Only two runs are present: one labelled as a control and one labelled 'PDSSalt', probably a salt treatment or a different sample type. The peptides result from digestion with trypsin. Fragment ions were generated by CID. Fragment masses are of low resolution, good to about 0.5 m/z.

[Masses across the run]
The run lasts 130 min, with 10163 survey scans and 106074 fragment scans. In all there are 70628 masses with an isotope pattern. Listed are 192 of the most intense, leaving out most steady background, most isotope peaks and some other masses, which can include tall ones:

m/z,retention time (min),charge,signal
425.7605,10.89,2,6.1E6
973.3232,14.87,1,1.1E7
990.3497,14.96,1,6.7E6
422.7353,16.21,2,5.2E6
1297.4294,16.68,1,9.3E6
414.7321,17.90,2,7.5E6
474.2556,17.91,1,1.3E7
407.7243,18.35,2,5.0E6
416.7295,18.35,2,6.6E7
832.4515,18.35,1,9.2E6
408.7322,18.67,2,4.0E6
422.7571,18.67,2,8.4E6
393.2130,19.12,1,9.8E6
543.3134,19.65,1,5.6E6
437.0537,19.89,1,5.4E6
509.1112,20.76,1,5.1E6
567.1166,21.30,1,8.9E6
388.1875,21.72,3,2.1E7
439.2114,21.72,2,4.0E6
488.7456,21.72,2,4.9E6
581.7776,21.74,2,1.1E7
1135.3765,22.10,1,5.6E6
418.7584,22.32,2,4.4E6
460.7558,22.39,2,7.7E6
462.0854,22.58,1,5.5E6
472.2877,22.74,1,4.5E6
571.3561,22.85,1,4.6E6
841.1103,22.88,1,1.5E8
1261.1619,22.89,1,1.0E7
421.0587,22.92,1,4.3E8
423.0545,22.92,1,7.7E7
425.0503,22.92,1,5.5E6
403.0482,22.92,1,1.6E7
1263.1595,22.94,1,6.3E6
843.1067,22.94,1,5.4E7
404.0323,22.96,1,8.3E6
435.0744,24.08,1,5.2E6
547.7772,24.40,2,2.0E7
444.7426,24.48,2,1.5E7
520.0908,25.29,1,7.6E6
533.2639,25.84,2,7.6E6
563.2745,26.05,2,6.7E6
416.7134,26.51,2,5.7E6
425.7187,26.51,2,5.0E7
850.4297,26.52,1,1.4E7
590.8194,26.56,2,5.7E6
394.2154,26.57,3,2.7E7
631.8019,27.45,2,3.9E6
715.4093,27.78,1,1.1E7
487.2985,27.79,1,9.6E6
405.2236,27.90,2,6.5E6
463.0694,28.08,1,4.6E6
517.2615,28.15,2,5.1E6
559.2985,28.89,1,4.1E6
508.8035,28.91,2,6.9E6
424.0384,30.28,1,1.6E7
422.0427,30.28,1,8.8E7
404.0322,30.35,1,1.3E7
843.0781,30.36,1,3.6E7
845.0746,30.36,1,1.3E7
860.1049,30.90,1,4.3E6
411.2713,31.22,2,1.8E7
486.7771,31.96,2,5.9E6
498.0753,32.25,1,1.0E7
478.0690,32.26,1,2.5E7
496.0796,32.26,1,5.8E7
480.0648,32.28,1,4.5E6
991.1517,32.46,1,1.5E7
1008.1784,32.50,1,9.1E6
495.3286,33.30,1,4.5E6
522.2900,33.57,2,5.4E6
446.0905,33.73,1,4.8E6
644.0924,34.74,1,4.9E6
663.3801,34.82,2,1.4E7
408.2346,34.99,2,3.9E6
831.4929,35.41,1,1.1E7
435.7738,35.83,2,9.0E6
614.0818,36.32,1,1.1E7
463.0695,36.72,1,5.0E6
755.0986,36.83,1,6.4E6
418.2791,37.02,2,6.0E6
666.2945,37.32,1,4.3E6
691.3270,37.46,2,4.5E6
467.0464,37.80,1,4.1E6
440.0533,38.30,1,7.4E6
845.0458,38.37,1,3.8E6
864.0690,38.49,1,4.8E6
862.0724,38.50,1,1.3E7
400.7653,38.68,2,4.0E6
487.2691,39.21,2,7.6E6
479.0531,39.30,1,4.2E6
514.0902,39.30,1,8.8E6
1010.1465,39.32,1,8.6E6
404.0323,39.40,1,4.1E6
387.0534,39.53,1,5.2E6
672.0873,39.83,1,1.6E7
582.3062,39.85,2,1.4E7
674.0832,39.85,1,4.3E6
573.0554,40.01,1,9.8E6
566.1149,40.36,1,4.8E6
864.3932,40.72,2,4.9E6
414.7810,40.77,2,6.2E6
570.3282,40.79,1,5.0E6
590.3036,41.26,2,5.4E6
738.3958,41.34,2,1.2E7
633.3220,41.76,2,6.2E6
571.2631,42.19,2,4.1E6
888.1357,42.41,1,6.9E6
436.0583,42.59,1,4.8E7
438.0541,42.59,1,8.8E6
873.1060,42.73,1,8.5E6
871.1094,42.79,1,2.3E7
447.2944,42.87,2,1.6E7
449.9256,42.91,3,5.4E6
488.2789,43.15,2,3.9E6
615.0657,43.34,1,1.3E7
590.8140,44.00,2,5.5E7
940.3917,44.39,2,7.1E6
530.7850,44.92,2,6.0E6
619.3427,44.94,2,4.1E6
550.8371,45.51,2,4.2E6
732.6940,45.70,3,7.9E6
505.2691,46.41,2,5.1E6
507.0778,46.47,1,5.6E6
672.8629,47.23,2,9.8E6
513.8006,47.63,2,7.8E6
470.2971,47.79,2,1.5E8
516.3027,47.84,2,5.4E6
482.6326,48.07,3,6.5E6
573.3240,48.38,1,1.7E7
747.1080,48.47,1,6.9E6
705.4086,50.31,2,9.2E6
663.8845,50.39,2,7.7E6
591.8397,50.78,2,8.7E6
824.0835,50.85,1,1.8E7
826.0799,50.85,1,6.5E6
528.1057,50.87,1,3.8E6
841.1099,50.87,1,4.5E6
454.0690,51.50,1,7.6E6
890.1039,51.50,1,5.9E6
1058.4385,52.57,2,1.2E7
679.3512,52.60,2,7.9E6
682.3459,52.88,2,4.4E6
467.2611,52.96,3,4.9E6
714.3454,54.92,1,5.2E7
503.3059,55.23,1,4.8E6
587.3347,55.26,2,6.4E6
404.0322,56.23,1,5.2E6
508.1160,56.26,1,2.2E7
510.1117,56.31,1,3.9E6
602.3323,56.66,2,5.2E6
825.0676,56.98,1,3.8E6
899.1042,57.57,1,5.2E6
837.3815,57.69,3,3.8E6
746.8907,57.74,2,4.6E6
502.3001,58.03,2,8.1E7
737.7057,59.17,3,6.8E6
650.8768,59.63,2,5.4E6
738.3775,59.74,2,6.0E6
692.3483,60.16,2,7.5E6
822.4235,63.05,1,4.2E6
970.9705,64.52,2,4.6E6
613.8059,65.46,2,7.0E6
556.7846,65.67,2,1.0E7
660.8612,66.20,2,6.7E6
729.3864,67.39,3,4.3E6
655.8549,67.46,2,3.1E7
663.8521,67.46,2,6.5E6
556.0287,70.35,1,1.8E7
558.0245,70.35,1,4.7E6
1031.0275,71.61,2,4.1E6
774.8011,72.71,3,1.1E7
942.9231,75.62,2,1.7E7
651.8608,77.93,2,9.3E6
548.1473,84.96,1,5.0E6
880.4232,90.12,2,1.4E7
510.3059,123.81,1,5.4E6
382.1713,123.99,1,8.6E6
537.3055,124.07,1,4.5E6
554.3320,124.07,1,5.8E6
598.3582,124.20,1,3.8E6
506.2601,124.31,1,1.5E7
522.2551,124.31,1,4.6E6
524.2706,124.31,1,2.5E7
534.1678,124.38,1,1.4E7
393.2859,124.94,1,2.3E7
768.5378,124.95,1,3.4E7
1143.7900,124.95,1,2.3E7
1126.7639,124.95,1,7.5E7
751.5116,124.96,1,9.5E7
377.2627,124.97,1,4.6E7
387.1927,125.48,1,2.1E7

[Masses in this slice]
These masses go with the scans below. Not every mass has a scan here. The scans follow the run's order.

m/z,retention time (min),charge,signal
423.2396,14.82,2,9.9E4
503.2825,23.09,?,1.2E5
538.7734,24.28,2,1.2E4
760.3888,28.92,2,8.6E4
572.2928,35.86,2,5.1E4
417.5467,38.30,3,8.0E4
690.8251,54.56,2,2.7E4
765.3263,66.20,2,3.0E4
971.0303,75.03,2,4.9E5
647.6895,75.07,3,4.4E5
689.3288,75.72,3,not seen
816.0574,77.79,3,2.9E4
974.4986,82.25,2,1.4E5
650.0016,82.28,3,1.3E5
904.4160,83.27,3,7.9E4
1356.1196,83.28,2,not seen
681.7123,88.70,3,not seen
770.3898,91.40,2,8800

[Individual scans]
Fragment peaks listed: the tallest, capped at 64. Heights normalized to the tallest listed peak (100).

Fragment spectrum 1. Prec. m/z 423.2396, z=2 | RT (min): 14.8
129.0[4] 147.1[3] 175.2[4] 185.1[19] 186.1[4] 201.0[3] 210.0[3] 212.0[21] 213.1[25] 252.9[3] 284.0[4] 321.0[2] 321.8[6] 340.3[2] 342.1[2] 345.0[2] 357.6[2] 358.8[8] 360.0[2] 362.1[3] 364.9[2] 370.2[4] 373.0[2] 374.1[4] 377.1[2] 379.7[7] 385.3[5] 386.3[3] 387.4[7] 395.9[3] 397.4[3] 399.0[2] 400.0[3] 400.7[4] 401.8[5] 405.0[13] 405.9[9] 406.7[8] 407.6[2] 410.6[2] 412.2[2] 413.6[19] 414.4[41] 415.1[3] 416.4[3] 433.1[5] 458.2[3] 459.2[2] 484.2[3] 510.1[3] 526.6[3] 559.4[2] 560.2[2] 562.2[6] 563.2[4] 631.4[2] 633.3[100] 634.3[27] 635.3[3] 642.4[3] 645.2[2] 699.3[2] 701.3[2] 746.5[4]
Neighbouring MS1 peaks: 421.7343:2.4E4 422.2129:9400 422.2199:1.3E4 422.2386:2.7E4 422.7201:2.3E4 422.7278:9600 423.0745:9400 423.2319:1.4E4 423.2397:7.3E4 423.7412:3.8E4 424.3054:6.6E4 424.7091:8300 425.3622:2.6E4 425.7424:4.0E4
Putative peptide: VLAEAGSAK
Assignment confidence: probable, 85%
Assigned peaks: {"633.3": "y7", "414.4": "p-H2O²⁺", "634.3": "y7 iso1", "213.1": "b2", "185.1": "a2", "562.2": "y6", "433.1": "y5", "746.5": "y8", "284.0": "b3", "362.1": "y4", "147.1": "y1", "484.2": "b5"}

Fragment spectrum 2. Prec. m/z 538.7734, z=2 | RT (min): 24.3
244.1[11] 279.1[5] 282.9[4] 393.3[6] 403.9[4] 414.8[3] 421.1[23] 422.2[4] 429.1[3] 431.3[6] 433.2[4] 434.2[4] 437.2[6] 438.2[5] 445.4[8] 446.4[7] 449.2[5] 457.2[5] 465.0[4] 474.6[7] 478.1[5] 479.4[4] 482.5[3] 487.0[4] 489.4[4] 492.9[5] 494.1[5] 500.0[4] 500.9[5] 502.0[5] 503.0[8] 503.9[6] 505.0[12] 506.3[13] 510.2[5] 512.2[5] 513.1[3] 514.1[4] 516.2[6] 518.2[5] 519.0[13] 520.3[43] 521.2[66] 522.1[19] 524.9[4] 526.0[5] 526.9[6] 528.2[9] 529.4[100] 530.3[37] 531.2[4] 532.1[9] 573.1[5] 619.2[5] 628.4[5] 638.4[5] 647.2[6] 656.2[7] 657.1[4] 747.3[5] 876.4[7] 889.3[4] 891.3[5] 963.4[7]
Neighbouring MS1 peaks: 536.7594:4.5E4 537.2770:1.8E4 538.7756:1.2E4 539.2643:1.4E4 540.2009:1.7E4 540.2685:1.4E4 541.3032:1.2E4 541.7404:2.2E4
Putative peptide: ISEQVVNC[Carbamidomethyl]K
Assignment confidence: secure, 98%
Assigned peaks: {"529.4": "p-H2O²⁺", "520.3": "y4", "421.1": "y3", "656.2": "b6", "876.4": "y7", "963.4": "y8", "747.3": "y6", "619.2": "y5", "638.4": "b6-H2O", "422.2": "y3 iso1", "657.1": "b6 iso1"}

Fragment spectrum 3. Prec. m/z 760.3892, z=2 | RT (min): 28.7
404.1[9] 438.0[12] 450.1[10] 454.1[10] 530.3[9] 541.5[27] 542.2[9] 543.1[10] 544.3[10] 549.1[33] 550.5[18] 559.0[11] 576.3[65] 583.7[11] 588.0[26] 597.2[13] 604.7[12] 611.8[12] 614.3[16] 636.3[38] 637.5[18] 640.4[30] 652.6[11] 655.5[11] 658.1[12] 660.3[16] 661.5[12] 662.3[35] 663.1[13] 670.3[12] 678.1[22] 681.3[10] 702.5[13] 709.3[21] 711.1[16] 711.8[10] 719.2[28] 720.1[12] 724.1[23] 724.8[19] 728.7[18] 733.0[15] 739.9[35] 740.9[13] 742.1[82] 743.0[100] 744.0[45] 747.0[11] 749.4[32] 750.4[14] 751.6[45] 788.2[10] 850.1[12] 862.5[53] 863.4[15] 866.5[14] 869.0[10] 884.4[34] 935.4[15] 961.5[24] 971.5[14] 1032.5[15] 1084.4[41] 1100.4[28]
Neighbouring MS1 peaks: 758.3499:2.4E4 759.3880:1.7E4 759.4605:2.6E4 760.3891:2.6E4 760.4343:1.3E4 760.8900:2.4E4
Putative peptide: GTSGGQAVLISGSSNGK
Assignment confidence: secure, 99%
Assigned peaks: {"862.5": "y9", "751.6": "p-H2O²⁺", "636.3": "y7", "884.4": "b10", "549.1": "y6", "749.4": "y8", "640.4": "b8-H2O", "961.5": "y10", "863.4": "y9 iso1", "1032.5": "y11", "971.5": "b11", "750.4": "y8 iso1", "866.5": "b10-H2O", "542.2": "b7-NH3"}

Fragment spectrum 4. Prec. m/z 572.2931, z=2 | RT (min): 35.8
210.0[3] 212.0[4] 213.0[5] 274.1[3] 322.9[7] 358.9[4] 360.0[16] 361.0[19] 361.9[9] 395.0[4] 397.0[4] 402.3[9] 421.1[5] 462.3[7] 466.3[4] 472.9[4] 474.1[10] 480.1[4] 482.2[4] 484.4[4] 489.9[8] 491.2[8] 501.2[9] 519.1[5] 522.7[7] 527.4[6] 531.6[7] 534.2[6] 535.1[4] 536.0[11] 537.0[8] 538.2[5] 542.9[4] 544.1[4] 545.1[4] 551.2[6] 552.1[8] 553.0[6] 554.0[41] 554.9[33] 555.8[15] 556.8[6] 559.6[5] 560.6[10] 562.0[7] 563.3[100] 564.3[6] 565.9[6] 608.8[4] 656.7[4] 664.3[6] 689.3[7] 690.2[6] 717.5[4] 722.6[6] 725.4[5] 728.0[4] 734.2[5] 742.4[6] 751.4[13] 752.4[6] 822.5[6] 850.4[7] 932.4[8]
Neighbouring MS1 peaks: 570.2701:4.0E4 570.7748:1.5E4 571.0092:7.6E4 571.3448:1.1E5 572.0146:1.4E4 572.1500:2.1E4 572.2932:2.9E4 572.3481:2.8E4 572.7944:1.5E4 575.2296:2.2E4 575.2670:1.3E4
Putative peptide: GYTASYVQVR
Assignment confidence: secure, 99%
Assigned peaks: {"563.3": "p-H2O²⁺", "751.4": "y6", "501.2": "y4", "402.3": "y3", "742.4": "b7", "664.3": "y5", "752.4": "y6 iso1", "822.5": "y7", "480.1": "b5", "274.1": "y2"}

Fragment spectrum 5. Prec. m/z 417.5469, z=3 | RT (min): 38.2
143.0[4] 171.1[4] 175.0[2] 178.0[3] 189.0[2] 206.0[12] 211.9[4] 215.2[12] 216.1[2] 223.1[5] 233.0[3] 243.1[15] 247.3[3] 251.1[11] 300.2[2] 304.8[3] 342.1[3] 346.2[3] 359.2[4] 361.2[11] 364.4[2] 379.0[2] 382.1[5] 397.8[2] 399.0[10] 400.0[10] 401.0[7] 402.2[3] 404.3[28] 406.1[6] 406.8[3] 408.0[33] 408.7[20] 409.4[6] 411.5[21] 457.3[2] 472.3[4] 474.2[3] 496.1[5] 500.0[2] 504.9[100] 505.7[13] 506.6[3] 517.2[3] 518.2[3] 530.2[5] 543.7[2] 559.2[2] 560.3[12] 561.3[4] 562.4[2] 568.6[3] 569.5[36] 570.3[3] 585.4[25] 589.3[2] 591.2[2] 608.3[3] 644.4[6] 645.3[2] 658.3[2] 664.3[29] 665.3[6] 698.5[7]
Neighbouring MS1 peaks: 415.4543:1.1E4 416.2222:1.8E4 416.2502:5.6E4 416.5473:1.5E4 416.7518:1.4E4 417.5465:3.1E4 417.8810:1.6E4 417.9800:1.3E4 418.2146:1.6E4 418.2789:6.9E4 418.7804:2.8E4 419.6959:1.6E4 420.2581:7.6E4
Putative peptide: LEGDDLDAFKK
Assignment confidence: secure, 99%
Assigned peaks: {"504.9": "y9²⁺", "569.5": "y10²⁺", "404.3": "y3-H2O", "411.5": "p-H2O³⁺", "243.1": "b2", "560.3": "y10-H2O²⁺", "215.2": "a2", "361.2": "y6²⁺", "530.2": "b5", "608.3": "y5", "300.2": "b3"}

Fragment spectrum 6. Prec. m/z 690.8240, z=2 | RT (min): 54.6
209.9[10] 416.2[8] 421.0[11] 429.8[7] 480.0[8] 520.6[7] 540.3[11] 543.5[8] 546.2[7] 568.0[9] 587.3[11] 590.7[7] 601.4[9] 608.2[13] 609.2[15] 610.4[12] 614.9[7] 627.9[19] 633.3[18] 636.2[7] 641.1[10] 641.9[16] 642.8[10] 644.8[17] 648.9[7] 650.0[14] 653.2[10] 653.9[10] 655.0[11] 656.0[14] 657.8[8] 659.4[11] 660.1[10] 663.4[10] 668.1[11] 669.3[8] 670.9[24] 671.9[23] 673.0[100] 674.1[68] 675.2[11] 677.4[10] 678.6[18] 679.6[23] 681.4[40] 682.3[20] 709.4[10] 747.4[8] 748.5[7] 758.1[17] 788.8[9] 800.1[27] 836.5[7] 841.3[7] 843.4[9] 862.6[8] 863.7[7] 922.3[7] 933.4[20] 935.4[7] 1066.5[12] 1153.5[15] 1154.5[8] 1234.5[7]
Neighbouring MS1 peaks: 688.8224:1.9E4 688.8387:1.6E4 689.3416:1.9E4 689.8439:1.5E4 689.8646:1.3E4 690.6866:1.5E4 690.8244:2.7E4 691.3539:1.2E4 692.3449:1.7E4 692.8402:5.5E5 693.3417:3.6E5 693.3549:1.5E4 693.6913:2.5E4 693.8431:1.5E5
Putative peptide: NLSMGMNLGNMAK
Assignment confidence: probable, 90%
Assigned peaks: {"681.4": "p-H2O²⁺", "633.3": "y6", "1153.5": "y11", "1066.5": "y10", "843.4": "b8-H2O", "1154.5": "y11 iso1", "747.4": "y7", "1234.5": "b12", "935.4": "y9"}

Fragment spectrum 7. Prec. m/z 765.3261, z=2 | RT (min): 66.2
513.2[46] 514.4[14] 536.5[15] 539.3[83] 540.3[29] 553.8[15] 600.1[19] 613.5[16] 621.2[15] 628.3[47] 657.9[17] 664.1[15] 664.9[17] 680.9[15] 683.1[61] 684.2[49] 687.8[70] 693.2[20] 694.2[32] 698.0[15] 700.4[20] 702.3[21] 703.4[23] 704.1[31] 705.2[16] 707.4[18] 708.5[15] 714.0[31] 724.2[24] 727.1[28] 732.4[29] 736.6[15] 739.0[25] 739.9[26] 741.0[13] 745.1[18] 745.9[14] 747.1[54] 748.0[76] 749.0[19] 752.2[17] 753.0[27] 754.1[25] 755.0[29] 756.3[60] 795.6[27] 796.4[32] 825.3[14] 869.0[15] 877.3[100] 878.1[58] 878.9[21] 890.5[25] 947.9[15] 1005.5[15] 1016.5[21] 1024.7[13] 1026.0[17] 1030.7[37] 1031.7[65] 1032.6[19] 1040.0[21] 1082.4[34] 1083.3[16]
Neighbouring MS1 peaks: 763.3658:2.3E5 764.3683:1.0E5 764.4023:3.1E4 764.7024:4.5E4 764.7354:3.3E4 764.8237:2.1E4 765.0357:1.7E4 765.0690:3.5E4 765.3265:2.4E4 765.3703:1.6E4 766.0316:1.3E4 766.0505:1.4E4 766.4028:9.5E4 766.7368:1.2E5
Putative peptide: EAMC[Carbamidomethyl]FMMDPALGR as its M+1 isotope
Assignment confidence: uncertain, 50%
Assigned peaks: {"628.3": "y6", "513.2": "y5", "890.5": "y8", "1016.5": "b8", "700.4": "y12²⁺", "752.2": "b6-H2O", "664.9": "y11²⁺", "621.2": "b5-H2O", "514.4": "y5 iso1"}

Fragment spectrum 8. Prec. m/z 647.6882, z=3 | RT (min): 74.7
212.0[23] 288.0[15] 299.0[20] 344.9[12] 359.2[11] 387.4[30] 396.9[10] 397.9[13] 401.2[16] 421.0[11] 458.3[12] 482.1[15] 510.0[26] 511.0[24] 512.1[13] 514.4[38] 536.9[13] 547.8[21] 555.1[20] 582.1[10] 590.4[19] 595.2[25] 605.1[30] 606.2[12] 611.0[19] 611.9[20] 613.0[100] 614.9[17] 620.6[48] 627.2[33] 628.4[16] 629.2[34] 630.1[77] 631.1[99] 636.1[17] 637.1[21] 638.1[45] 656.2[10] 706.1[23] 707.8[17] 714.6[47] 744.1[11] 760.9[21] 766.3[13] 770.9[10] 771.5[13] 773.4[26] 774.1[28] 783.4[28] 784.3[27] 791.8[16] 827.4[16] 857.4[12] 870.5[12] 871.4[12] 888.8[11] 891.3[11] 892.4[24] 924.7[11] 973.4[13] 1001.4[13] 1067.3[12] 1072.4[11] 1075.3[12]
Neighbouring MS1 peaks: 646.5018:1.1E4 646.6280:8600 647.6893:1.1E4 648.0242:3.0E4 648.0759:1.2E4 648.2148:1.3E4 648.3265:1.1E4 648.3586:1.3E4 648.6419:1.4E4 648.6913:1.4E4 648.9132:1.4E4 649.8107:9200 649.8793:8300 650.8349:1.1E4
Putative peptide: SAELIGNAIANNPAFVALR
Assignment confidence: secure, 99%
Assigned peaks: {"714.6": "y14²⁺", "514.4": "b5", "629.2": "y12²⁺", "605.1": "y5", "387.4": "y7²⁺", "773.4": "y7", "827.4": "b17²⁺ or y16²⁺", "401.2": "b4", "288.0": "b3 or y2", "1001.4": "y9", "536.9": "y10²⁺", "606.2": "y5 iso1", "870.5": "y8-NH3", "458.3": "y4", "1072.4": "y10", "359.2": "y3", "770.9": "y15²⁺"}

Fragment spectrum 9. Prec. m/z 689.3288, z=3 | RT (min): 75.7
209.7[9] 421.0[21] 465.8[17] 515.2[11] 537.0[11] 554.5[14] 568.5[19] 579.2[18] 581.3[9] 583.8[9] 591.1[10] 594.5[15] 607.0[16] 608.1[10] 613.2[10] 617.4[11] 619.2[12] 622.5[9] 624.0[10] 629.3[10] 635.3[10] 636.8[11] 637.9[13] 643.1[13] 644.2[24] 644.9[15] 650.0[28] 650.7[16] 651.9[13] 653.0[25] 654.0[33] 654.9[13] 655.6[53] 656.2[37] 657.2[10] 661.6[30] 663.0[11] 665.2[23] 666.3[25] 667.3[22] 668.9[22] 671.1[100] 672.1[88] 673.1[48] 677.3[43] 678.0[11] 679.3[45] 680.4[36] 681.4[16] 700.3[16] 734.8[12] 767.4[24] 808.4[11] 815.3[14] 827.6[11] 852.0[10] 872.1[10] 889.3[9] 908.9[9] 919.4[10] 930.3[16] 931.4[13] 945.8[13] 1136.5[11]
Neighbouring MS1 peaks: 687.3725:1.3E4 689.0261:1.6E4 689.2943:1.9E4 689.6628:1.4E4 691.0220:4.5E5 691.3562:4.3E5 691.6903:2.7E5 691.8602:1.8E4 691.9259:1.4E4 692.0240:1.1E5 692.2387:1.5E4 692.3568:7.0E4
Putative peptide: TENNPYLGFVYTSFQER as its M+1 isotope
Assignment confidence: probable, 90%
Assigned peaks: {"650.0": "b11²⁺", "666.3": "y5", "767.4": "y6", "568.5": "b10²⁺", "579.2": "y4", "465.8": "y7²⁺", "930.3": "y7", "700.3": "b12²⁺", "815.3": "b7-NH3", "945.8": "b16²⁺", "617.4": "y10²⁺", "515.2": "y8²⁺", "889.3": "b8"}

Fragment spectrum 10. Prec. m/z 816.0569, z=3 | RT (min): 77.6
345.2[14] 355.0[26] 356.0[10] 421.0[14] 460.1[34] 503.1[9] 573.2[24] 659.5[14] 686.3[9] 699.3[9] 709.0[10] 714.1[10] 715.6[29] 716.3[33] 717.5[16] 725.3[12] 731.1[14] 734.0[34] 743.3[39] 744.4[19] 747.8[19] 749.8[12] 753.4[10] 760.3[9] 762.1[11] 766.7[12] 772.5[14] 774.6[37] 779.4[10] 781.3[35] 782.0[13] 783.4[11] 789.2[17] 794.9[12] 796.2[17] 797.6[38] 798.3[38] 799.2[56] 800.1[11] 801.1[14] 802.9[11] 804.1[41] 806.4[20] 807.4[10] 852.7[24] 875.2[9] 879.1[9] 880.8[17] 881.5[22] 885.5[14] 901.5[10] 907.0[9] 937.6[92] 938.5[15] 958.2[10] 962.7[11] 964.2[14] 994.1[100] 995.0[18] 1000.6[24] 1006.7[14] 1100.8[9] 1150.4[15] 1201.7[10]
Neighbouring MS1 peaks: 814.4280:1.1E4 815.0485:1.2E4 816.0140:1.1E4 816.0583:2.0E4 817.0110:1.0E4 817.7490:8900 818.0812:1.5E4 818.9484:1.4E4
Putative peptide: FGYNAATGQYEDLMAAGIIDPTK
Assignment confidence: probable, 90%
Assigned peaks: {"994.1": "b19²⁺", "937.6": "b18²⁺", "743.3": "y7", "781.3": "b14²⁺", "460.1": "y4", "716.3": "b13²⁺", "573.2": "y5", "744.4": "y7 iso1", "880.8": "b17²⁺", "1150.4": "b22²⁺ or y22²⁺", "345.2": "y3", "885.5": "y9", "725.3": "b7 or y7-H2O", "686.3": "y6"}

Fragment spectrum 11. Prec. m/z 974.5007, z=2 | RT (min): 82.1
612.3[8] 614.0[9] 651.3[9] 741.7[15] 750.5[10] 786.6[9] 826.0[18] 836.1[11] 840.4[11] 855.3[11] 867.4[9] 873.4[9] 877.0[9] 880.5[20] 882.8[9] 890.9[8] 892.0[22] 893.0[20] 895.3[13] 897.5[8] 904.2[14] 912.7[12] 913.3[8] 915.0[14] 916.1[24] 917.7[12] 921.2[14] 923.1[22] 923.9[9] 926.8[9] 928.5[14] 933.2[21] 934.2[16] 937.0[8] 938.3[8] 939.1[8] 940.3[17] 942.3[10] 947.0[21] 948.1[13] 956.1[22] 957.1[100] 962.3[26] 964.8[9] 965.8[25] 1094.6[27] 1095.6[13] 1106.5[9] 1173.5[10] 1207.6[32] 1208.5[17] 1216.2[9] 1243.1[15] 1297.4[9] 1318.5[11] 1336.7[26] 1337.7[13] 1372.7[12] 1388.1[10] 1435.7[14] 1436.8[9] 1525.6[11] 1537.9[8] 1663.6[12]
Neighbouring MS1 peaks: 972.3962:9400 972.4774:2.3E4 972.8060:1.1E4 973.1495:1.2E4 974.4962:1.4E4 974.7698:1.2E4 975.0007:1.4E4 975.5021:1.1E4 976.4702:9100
Putative peptide: APDQTVELTNEVIDYLK
Assignment confidence: secure, 99%
Assigned peaks: {"1207.6": "y10", "1094.6": "y9", "1336.7": "y11", "965.8": "p-H2O²⁺", "1208.5": "y10 iso1", "1435.7": "y12", "1095.6": "y9 iso1", "1337.7": "y11 iso1", "1525.6": "b14", "750.5": "y6", "1297.4": "b12", "1436.8": "y12 iso1", "651.3": "y5", "612.3": "b6", "939.1": "y16²⁺", "890.9": "y15²⁺"}

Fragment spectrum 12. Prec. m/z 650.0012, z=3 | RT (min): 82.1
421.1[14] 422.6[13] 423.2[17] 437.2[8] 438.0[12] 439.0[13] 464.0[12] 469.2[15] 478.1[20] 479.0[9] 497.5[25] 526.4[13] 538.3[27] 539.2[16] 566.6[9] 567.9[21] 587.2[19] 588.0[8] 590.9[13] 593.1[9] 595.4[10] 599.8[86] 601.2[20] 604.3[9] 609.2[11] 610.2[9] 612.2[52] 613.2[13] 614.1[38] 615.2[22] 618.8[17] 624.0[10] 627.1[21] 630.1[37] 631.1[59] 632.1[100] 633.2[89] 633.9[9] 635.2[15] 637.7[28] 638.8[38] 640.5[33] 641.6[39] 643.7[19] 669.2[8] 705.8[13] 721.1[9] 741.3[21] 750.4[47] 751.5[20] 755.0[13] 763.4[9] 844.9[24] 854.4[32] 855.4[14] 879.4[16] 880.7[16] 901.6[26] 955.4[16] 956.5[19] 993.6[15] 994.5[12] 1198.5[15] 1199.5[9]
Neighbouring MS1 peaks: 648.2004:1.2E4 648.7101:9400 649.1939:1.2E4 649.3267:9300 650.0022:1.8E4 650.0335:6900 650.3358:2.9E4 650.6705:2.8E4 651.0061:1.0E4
Putative peptide: APDQTVELTNEVIDYLK
Assignment confidence: secure, 99%
Assigned peaks: {"599.8": "b11²⁺", "612.2": "b6", "750.4": "y6", "640.5": "b12-H2O²⁺", "854.4": "b8", "538.3": "y4", "901.6": "b16²⁺", "497.5": "y8²⁺", "844.9": "b15²⁺", "741.3": "b7", "478.1": "b9²⁺", "751.5": "y6 iso1", "423.2": "y3", "879.4": "y7", "955.4": "b9", "469.2": "b9-H2O²⁺", "993.6": "y8", "1198.5": "b11", "855.4": "b8 iso1", "526.4": "b10-H2O²⁺", "705.8": "b13²⁺", "613.2": "b6 iso1", "590.9": "b11-H2O²⁺", "994.5": "y8 iso1", "1199.5": "b11 iso1", "604.3": "y10²⁺", "763.4": "b14²⁺"}

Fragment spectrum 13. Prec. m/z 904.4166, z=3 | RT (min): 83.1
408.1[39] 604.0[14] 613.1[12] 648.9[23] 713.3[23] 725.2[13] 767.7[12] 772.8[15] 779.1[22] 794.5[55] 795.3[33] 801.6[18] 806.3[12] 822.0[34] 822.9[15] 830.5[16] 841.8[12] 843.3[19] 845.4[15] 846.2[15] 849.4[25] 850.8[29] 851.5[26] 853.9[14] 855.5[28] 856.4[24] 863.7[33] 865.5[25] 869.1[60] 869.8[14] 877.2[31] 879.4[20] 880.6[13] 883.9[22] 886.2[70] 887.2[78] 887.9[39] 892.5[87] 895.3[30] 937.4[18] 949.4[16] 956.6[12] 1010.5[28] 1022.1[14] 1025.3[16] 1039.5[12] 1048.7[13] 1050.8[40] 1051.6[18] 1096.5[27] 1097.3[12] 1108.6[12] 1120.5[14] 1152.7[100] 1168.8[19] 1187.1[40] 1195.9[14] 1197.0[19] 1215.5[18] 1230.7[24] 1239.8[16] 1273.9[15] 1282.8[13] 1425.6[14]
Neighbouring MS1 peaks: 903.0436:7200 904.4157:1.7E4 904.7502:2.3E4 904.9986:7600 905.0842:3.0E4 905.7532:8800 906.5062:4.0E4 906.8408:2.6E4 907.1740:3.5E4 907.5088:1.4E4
Putative peptide: VPGLEDDNGQEAAEYLSEC[Carbamidomethyl]LLSSSK
Assignment confidence: probable, 90%
Assigned peaks: {"1152.7": "b21²⁺", "886.2": "b17-H2O²⁺", "794.5": "y7", "1187.1": "b22-H2O²⁺", "1050.8": "y19²⁺", "408.1": "y4", "895.3": "b17²⁺", "1010.5": "y9", "1096.5": "b20²⁺", "851.5": "b16²⁺", "1230.7": "b23-H2O²⁺", "713.3": "b14²⁺", "648.9": "b13²⁺", "879.4": "b9-H2O", "1239.8": "b23²⁺", "1025.3": "b10", "1425.6": "b14", "880.6": "b9-H2O iso1", "1039.5": "b19²⁺", "1108.6": "y20²⁺", "613.1": "b12²⁺"}

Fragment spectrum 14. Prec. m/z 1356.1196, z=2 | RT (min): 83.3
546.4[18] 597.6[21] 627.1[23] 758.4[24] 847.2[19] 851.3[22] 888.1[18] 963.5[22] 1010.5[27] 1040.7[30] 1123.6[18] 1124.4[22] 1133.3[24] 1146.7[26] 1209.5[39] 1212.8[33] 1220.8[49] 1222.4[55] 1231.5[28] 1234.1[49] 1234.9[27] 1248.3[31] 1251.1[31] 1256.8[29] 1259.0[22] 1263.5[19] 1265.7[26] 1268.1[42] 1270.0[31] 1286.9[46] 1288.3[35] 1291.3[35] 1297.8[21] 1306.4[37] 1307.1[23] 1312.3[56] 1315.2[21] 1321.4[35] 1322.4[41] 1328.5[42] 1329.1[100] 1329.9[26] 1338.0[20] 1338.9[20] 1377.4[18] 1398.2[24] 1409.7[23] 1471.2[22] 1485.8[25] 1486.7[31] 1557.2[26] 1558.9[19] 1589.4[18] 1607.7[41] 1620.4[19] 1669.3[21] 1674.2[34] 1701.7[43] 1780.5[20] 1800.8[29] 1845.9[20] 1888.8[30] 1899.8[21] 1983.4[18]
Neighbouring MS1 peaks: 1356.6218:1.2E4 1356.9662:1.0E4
Putative peptide: VPGLEDDNGQEAAEYLSEC[Carbamidomethyl]LLSSSK
Assignment confidence: uncertain, 60%
Assigned peaks: {"1286.9": "y11", "1701.7": "b16", "1306.4": "y24²⁺", "1486.7": "y13", "1010.5": "y9", "1899.8": "b18-H2O", "1123.6": "y10"}

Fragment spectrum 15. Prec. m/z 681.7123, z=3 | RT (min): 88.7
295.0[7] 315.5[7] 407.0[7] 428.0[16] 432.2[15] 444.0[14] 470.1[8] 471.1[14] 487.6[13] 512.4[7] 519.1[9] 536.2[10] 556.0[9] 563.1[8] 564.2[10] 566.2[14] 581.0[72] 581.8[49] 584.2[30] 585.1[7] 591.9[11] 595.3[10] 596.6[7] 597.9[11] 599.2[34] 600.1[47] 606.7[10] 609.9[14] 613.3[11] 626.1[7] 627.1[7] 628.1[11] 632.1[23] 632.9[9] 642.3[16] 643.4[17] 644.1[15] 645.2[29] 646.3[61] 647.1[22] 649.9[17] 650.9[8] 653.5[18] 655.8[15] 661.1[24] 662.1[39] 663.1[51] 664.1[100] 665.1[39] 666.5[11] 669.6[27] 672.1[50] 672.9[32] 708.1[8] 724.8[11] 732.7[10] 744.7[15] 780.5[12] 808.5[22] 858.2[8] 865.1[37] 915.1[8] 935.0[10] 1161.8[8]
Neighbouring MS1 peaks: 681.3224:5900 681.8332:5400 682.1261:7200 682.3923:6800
Putative peptide: NSILGALPVDVIANAYGISR
Assignment confidence: probable, 90%
Assigned peaks: {"865.1": "y17²⁺", "632.1": "b13²⁺", "808.5": "y16²⁺", "428.0": "b4", "432.2": "y4", "744.7": "y14²⁺", "724.8": "b15²⁺", "935.0": "b19²⁺", "595.3": "y5", "556.0": "b6", "596.6": "b12²⁺"}

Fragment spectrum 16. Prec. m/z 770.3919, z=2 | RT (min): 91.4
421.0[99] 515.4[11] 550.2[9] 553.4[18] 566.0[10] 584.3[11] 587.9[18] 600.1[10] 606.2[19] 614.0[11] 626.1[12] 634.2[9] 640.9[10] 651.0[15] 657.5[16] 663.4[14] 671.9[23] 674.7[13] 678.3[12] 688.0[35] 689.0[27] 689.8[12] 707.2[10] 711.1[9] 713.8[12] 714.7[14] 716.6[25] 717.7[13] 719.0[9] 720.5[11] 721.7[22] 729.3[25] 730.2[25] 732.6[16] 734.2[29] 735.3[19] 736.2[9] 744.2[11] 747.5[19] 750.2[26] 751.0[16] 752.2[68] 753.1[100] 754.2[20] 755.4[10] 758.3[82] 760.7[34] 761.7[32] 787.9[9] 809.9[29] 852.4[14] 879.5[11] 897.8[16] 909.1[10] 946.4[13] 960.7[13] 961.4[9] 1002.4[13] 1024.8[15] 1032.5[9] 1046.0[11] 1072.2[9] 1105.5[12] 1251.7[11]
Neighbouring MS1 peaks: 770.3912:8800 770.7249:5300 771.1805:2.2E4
Putative peptide: no reliable match

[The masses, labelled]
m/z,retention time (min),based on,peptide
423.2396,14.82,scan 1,VLAEAGSAK
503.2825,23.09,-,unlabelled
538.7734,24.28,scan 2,ISEQVVNC[Carbamidomethyl]K
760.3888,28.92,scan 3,GTSGGQAVLISGSSNGK
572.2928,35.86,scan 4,GYTASYVQVR
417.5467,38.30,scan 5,LEGDDLDAFKK
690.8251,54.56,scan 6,NLSMGMNLGNMAK
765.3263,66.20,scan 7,EAMC[Carbamidomethyl]FMMDPALGR as its M+1 isotope (only a guess)
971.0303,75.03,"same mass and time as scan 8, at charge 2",SAELIGNAIANNPAFVALR
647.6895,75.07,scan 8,SAELIGNAIANNPAFVALR
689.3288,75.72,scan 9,TENNPYLGFVYTSFQER as its M+1 isotope
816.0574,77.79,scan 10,FGYNAATGQYEDLMAAGIIDPTK
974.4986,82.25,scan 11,APDQTVELTNEVIDYLK
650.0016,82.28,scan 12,APDQTVELTNEVIDYLK
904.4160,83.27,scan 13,VPGLEDDNGQEAAEYLSEC[Carbamidomethyl]LLSSSK
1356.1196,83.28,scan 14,VPGLEDDNGQEAAEYLSEC[Carbamidomethyl]LLSSSK (uncertain)
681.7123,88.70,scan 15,NSILGALPVDVIANAYGISR
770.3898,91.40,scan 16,unlabelled